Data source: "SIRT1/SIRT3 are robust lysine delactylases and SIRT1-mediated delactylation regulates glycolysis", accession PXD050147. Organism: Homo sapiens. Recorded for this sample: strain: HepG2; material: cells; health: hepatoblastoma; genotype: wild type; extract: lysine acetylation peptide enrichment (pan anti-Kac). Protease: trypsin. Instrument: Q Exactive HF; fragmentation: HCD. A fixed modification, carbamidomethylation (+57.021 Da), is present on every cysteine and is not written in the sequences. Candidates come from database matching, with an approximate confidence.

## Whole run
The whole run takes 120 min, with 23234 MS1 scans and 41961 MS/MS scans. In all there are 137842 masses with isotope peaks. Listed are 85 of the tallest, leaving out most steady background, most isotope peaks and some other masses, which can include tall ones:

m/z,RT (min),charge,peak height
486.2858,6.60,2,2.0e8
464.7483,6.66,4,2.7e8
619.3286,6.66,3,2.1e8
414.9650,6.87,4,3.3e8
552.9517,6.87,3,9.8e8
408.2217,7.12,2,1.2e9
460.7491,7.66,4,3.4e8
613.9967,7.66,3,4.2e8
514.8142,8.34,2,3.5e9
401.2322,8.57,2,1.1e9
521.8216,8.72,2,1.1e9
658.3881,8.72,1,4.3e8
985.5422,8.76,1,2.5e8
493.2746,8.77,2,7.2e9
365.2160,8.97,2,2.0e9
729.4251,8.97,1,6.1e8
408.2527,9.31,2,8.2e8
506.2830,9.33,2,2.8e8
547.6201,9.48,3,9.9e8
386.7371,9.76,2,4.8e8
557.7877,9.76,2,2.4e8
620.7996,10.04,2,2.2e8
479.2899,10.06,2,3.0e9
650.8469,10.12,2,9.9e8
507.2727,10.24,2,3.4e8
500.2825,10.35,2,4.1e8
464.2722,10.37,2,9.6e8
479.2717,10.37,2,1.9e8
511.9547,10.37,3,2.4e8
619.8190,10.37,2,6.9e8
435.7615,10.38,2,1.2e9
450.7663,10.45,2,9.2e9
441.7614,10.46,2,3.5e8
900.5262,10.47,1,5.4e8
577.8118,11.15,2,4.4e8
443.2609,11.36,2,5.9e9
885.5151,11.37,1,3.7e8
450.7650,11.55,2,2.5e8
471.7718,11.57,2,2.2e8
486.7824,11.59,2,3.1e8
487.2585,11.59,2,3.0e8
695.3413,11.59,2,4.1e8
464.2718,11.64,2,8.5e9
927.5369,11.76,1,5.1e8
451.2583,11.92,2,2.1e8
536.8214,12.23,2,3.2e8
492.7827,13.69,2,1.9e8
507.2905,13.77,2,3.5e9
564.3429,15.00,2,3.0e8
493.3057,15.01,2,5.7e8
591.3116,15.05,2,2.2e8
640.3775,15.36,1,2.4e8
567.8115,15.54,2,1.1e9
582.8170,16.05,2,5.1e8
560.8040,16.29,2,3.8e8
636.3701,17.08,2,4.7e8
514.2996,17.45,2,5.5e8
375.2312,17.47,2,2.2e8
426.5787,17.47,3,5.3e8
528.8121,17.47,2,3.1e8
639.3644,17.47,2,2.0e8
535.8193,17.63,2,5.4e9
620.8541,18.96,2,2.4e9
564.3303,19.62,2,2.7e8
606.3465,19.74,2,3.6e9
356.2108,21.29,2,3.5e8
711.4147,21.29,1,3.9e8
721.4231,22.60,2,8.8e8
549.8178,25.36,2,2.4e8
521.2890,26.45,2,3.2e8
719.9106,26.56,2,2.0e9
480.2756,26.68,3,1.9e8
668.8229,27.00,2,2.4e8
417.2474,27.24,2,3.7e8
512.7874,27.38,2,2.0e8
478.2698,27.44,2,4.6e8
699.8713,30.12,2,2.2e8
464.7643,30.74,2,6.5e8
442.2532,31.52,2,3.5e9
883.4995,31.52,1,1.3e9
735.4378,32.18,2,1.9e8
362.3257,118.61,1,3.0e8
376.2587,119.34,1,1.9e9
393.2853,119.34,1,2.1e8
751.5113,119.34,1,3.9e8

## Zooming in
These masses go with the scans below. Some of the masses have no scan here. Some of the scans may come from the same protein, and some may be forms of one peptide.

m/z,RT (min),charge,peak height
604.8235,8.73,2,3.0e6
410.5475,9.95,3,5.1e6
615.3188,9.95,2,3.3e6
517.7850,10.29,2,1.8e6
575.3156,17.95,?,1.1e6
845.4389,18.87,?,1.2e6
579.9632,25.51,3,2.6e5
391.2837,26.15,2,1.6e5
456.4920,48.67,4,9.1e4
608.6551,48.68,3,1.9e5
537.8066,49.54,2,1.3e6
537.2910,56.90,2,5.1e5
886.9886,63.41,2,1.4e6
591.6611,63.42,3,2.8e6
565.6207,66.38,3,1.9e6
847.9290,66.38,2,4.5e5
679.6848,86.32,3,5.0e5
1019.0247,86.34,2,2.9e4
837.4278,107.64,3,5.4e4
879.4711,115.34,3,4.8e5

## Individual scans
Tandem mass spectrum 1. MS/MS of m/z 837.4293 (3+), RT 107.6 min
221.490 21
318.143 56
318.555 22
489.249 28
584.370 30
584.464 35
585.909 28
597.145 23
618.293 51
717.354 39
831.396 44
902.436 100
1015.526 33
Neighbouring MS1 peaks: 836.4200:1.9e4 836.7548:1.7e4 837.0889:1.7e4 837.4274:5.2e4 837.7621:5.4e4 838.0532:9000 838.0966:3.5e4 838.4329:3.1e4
Peak identities: y3 +QWR 489.249, y4 +E 618.293, y5 +V 717.354, y6 +N 831.396, y7 +A 902.436, y8 +L 1015.526, b3-H2O 318.143
Candidate: ATYIGPSTVFGSSGK(+42.01)LANVEQWR
Certainty: strong

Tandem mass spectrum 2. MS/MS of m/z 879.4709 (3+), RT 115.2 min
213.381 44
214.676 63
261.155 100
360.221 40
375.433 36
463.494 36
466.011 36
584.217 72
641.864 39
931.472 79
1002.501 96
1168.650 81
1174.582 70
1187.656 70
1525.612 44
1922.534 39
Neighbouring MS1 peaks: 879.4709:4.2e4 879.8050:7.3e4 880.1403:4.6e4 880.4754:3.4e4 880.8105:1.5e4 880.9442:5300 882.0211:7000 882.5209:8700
Peak identities: y3 +GGK 261.155, y4 +V 360.221, y9 931.472, y10 +A 1002.501, y12 +TA 1174.582, y22^2 1168.650, b12-NH3^2 641.864
Candidate: TAQPHPK(+42.01)LLGTIYTAAEEIEAVGGK
Certainty: strong

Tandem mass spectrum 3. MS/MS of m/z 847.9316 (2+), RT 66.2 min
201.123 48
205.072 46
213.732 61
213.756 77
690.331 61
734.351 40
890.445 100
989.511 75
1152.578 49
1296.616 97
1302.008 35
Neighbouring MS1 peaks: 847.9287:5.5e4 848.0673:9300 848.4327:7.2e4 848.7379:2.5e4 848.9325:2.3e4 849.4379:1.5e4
Peak identities: y6 690.331, y8 +SI 890.445, y9 +V 989.511, y10 +Y 1152.578, y12 +GS 1296.616, a2 201.123
Candidate: DIK(+42.01)GSYVSIHSSGFR
Certainty: strong

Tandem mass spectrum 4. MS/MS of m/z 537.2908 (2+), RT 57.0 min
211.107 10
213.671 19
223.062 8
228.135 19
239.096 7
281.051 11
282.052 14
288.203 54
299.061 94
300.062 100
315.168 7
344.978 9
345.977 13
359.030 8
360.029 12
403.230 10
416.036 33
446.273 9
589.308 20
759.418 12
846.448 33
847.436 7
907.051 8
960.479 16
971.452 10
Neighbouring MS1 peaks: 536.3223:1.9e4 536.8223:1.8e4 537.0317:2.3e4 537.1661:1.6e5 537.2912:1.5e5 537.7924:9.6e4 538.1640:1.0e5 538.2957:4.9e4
Peak identities: y2 +LR 288.203, y3 +D 403.230, y4 +W 589.308, y5 +K(+42.01) 759.418, y6 +S 846.448, y7 +N 960.479, b2 +LN 228.135, b3 +S 315.168, b2-NH3 211.107
Candidate: LNSK(+42.01)WDLR
Certainty: very strong

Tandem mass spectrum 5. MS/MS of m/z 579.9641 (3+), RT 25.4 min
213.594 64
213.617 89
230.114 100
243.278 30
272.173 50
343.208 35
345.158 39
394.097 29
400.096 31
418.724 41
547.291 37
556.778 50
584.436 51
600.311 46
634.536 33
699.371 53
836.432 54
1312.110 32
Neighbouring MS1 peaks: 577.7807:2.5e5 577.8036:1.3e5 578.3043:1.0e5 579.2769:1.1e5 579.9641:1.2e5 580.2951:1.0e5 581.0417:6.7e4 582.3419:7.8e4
Peak identities: y2 +PR 272.173, y3 +A 343.208, y5 +QE 600.311, y6 +V 699.371, y7 +H 836.432, y7^2 418.724, y9^2 +SK(+42.01) 547.291, b2 +TQ 230.114, ACL internal 345.158
Candidate: TQACLASK(+42.01)HVQEAPR
Certainty: very strong

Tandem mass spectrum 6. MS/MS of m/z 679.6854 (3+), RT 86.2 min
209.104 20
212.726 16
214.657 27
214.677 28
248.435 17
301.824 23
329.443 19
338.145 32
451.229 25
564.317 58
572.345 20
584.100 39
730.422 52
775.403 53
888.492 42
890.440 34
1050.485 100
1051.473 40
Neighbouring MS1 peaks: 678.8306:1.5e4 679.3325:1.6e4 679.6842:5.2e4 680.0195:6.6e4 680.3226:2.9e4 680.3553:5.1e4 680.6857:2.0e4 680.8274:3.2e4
Peak identities: y4 572.345, y6 +SA 730.422, y7 +C 890.440, y8 +C 1050.485, b2 +AH 209.104, b3 +E 338.145, b4 +I 451.229, b5 +L 564.317, b7 +PN 775.403, b8 +L 888.492
Candidate: AHEILPNLVCCSAK(+42.01)NLR
Certainty: very strong

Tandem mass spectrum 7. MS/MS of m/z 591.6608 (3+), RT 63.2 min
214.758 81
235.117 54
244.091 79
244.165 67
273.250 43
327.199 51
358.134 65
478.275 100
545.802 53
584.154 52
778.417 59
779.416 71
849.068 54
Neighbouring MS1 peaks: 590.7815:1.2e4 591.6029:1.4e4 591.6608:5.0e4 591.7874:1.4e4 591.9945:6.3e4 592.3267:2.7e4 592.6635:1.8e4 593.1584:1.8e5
Peak identities: y2 +PK 244.165, y4 +PH 478.275, y7 +TAQ 778.417, y10^2 +AAK(+42.01) 545.802, b3 +DGA 244.091, b4 +N 358.134, PH internal 235.117, NIV internal 327.199
Candidate: DGANIVIAAK(+42.01)TAQPHPK
Certainty: strong

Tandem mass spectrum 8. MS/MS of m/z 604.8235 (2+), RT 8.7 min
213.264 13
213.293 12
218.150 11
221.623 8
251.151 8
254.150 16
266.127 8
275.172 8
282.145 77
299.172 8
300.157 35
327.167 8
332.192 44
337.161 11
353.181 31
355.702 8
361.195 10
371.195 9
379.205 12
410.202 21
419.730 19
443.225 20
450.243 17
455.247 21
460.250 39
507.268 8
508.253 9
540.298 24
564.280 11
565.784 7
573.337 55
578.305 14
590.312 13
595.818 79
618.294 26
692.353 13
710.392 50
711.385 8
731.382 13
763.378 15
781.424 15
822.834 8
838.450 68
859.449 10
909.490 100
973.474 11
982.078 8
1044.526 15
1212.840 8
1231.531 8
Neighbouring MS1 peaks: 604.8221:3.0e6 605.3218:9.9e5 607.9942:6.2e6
Peak identities: y2 +AK 218.150, y3 +G 275.172, y4 +G 332.192, y5 +Q 460.250, y6 +L 573.337, y7 +H 710.392, y7^2 355.702, y8 +A 781.424, y9 +G 838.450, y9^2 419.730, y10 +A 909.490, y10^2 455.247, y11^2 +K(+42.01) 540.298, b2 +EK(+42.01) 300.157, b3 +A 371.195, y5-NH3 443.225, b2-H2O 282.145, b3-H2O 353.181, b4-H2O 410.202, b6-H2O 618.294, b7-H2O 731.382, b8-H2O 859.449, b10-H2O 973.474, b11-H2O 1044.526, p-H2O^2 595.818, HL internal 251.151, GAH internal 266.127, K(+42.01)AG internal 299.172, AGAH internal 337.161, HLQ internal 379.205, AHLQ internal 450.243
Candidate: EK(+42.01)AGAHLQGGAK
Certainty: very strong

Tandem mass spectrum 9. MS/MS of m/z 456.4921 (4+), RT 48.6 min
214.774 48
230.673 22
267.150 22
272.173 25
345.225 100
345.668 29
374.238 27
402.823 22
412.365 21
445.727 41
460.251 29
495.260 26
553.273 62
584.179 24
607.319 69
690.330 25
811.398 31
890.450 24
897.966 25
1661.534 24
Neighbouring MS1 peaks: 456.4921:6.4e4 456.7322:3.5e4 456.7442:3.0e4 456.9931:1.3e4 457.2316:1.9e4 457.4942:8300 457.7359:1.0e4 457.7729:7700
Peak identities: y5 553.273, y6 +H 690.330, y6^2 345.668, y8 +SI 890.450, y8^2 445.727, y9^2 +V 495.260
Candidate: K(+42.01)DIKGSYVSIHSSGFR
Certainty: weak
Lower-ranked matches: KDIK(+42.01)GSYVSIHSSGFR (very weak)
Localization is not certain.

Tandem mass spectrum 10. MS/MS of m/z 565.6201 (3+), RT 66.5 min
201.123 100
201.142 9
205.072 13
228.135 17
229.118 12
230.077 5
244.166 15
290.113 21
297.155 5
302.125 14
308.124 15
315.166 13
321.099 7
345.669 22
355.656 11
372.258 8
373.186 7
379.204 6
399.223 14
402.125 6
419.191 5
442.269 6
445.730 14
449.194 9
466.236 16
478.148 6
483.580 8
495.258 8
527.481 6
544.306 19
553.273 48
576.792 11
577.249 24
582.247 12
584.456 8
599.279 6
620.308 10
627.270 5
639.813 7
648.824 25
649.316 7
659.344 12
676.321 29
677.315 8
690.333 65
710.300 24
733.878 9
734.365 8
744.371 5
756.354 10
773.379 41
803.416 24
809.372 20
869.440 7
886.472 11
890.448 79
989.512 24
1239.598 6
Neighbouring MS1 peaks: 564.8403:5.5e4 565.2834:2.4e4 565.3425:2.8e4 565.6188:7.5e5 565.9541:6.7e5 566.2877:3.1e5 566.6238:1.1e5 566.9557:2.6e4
The same neutral mass as scan 3, in a different charge state and at about the same time. Shared peaks include that scan's y6, y8 and y9.
Peak identities: y3 +GFR 379.204, y4 +S 466.236, y5 +S 553.273, y6 +H 690.333, y6^2 345.669, y7 +I 803.416, y8 +S 890.448, y8^2 445.730, y9 +V 989.512, y9^2 495.258, y10^2 +Y 576.792, y11 +S 1239.598, y11^2 620.308, y12^2 +G 648.824, y13^2 +K(+42.01) 733.878, b2 +DI 229.118, b3 +K(+42.01) 399.223, y12-H2O^2 639.813, a2 201.123, K(+42.01)G internal 228.135, GSY-H2O internal 290.113, K(+42.01)GS-H2O internal 297.155, GSY internal 308.124, K(+42.01)GS internal 315.166
Candidate: DIK(+42.01)GSYVSIHSSGFR
Certainty: very strong

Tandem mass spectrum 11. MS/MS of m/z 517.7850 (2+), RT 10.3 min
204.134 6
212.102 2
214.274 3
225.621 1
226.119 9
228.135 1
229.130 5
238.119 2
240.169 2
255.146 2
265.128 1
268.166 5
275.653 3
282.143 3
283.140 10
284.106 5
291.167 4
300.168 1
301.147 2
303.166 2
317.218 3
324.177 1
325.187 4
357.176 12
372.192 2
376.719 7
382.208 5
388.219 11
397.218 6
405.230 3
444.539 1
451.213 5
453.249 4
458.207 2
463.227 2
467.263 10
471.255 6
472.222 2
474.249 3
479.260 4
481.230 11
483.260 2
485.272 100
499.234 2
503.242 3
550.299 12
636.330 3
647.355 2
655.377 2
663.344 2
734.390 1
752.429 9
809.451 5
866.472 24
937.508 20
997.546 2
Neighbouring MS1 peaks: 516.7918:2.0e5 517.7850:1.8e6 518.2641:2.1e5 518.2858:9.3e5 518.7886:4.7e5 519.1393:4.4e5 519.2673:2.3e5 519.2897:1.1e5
Peak identities: y2 +GK 204.134, y3 +S 291.167, y4 +P 388.219, y5 +P 485.272, y6 +K(+42.01) 655.377, y7 +P 752.429, y7^2 376.719, y8 +G 809.451, y8^2 405.230, y9 +G 866.472, y10 +A 937.508, b3 +PAG 226.119, b4 +G 283.140, b6 +PK(+42.01) 550.299, b6^2 275.653, b7 +P 647.355, b7^2 324.177, y5-H2O 467.263, b4-H2O 265.128, a4 255.146, GGP internal 212.102, PK(+42.01)-CO internal 240.169, PK(+42.01) internal 268.166, PPS internal 282.143, GPK(+42.01) internal 325.187, GGPK(+42.01) internal 382.208
Candidate: PAGGPK(+42.01)PPSGK
Certainty: very strong

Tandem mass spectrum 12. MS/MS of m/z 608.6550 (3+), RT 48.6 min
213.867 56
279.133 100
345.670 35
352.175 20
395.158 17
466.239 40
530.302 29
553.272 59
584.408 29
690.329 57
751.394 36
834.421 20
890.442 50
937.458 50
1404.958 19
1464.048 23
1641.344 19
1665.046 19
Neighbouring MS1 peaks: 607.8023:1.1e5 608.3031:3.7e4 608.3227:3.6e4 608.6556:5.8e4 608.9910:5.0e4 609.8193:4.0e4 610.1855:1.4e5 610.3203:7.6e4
Peak identities: y4 466.239, y5 +S 553.272, y6 +H 690.329, y6^2 345.670, y8 +SI 890.442, b7 834.421, b14^2 751.394
Candidate: K(+42.01)DIKGSYVSIHSSGFR picked at isotope +1
Certainty: weak
Lower-ranked matches: KDIK(+42.01)GSYVSIHSSGFR picked at isotope +1 (very weak)
Localization is not certain.

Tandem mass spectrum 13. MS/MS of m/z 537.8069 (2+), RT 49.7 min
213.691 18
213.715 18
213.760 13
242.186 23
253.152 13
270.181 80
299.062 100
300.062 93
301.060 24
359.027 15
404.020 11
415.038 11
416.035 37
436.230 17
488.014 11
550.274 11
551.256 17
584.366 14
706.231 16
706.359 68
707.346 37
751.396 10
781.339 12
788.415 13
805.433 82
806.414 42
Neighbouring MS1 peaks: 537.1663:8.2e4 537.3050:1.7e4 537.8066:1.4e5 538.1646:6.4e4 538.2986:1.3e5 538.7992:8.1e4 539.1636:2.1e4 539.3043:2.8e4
Peak identities: y4 436.230, y5 +N 550.274, y7 +GV 706.359, y8 +V 805.433, b2 +VK(+42.01) 270.181, b2-NH3 253.152, a2 242.186
Candidate: VK(+42.01)VGVNGFGR
Certainty: strong

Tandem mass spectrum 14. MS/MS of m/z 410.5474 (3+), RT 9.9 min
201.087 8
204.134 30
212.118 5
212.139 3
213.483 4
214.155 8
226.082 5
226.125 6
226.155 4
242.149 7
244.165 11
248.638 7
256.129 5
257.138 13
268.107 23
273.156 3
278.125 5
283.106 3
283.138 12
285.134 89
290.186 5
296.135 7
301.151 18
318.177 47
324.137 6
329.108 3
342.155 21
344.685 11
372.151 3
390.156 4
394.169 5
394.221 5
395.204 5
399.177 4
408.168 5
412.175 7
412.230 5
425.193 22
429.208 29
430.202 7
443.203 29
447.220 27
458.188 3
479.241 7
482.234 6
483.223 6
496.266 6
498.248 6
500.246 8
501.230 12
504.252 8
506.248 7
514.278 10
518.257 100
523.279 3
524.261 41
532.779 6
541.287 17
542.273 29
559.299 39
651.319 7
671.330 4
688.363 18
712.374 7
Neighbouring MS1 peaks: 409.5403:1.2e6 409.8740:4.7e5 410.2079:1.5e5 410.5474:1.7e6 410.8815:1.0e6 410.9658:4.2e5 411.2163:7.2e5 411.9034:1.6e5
Peak identities: y2 +GK 204.134, y3 +N 318.177, y4 +E 447.220, y5 +A 518.257, y6 +K(+42.01) 688.363, y6^2 344.685, y7^2 +V 394.221, b2 +FH 285.134, b3 +G 342.155, b4 +T 443.203, b5 +V 542.273, b6 +K(+42.01) 712.374, y3-NH3 301.151, y4-H2O 429.208, y5-H2O 500.246, y5-NH3 501.230, y6-NH3 671.330, y10-H2O^2 532.779, b4-H2O 425.193, b5-H2O 524.261, a2 257.138, a5 514.278, AE internal 201.087, K(+42.01)A-CO internal 214.155, K(+42.01)A internal 242.149, HGT-H2O internal 278.125, HGT internal 296.135, AENG internal 372.151, HGTV internal 395.204
Candidate: FHGTVK(+42.01)AENGK
Certainty: very strong

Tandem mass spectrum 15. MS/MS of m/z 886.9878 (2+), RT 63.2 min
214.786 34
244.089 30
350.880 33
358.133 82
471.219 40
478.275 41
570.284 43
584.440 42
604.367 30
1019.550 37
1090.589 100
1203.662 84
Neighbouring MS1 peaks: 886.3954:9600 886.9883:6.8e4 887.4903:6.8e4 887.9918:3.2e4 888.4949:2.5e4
Same neutral mass as scan 7, at another charge and at about the same time. The peaks in common include scan 7's b3, b4 and y4.
Peak identities: y4 478.275, y9 1019.550, y10 +A 1090.589, y11 +I 1203.662, b3 +DGA 244.089, b4 +N 358.133, b5 +I 471.219, b6 +V 570.284
Candidate: DGANIVIAAK(+42.01)TAQPHPK
Certainty: strong

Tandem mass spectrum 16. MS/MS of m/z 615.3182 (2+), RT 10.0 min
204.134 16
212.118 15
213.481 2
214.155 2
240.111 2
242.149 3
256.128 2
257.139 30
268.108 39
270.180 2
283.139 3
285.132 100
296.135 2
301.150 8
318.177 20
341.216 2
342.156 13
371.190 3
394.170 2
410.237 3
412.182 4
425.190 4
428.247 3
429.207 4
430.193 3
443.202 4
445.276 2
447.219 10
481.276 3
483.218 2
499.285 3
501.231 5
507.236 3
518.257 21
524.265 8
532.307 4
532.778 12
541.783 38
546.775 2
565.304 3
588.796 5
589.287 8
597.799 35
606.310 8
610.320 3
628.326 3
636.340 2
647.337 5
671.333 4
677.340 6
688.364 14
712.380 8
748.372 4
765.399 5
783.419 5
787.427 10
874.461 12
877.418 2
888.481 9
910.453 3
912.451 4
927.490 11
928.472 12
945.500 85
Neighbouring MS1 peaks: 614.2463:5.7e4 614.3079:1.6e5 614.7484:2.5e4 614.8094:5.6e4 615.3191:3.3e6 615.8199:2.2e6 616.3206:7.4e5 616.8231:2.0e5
The same neutral mass as scan 14, in a different charge state and at about the same time. The peaks in common include that scan's b3, b4, b6, y2, y3, y4, y5 and y6.
Peak identities: y2 +GK 204.134, y3 +N 318.177, y4 +E 447.219, y5 +A 518.257, y6 +K(+42.01) 688.364, y7 +V 787.427, y8 +T 888.481, y9 +G 945.500, y10^2 +H 541.783, b2 +FH 285.132, b3 +G 342.156, b4 +T 443.202, b6 +VK(+42.01) 712.380, b7 +A 783.419, b8 +E 912.451, y3-NH3 301.150, y4-H2O 429.207, y4-NH3 430.193, y5-NH3 501.231, y6-NH3 671.333, y9-H2O 927.490, y9-NH3 928.472, y10-H2O^2 532.778, b4-H2O 425.190, b5-H2O 524.265, b7-H2O 765.399, a2 257.139, p-H2O^2 606.310, K(+42.01)A-CO internal 214.155, K(+42.01)A internal 242.149, VK(+42.01) internal 270.180, HGT internal 296.135, VK(+42.01)A internal 341.216, K(+42.01)AE internal 371.190
Candidate: FHGTVK(+42.01)AENGK
Certainty: very strong

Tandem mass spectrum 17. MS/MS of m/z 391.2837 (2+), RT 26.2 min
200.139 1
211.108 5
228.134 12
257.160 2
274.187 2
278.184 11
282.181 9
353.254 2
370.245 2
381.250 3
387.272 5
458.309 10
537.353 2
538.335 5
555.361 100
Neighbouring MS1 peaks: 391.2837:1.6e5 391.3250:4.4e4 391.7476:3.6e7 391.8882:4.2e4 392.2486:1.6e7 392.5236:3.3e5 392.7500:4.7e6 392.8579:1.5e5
Peak identities: -
Candidate: unassigned

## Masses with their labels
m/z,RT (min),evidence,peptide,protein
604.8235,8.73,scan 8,EK(+42.01)AGAHLQGGAK,GAPDH
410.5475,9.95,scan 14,FHGTVK(+42.01)AENGK,GAPDH
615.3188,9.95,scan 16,FHGTVK(+42.01)AENGK,GAPDH
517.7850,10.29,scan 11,PAGGPK(+42.01)PPSGK,CCT8
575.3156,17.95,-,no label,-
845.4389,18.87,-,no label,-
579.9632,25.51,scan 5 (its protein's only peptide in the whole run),TQACLASK(+42.01)HVQEAPR,TTF1 (rests on one peptide)
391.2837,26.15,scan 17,no label,-
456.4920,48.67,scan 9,K(+42.01)DIKGSYVSIHSSGFR (site uncertain),DDX39A
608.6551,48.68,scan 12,K(+42.01)DIKGSYVSIHSSGFR picked at isotope +1 (site uncertain),DDX39A
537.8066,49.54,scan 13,VK(+42.01)VGVNGFGR,GAPDH
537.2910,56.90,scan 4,LNSK(+42.01)WDLR,CCT8
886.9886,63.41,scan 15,DGANIVIAAK(+42.01)TAQPHPK,HSDL2
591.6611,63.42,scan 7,DGANIVIAAK(+42.01)TAQPHPK,HSDL2
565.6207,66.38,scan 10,DIK(+42.01)GSYVSIHSSGFR,DDX39A
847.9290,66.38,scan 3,DIK(+42.01)GSYVSIHSSGFR,DDX39A
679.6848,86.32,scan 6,AHEILPNLVCCSAK(+42.01)NLR,CCT8
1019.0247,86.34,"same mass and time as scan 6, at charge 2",AHEILPNLVCCSAK(+42.01)NLR,CCT8
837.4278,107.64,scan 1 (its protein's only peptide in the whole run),ATYIGPSTVFGSSGK(+42.01)LANVEQWR,HIRA (rests on one peptide)
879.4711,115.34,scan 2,TAQPHPK(+42.01)LLGTIYTAAEEIEAVGGK,HSDL2

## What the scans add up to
- Scans 2, 7 and 15: 2 peptides of Hydroxysteroid dehydrogenase-like protein 2 (HSDL2, Q6YN16). These scans cover residues 33-67 of its 418 residues.
- Scans 3, 9, 10 and 12: 2 peptides of ATP-dependent RNA helicase DDX39A (DDX39A, O00148). These scans cover residues 32-47 of its 427 residues.
- Scans 4, 6 and 11: 3 peptides of T-complex protein 1 subunit theta (CCT8, P50990). These scans cover residues 139-155, 315-322 and 529-539 of its 548 residues.
- Scans 8, 13, 14 and 16: 3 peptides of Glyceraldehyde-3-phosphate dehydrogenase (GAPDH, P04406). These scans cover residues 4-13, 56-66 and 106-117 of its 335 residues.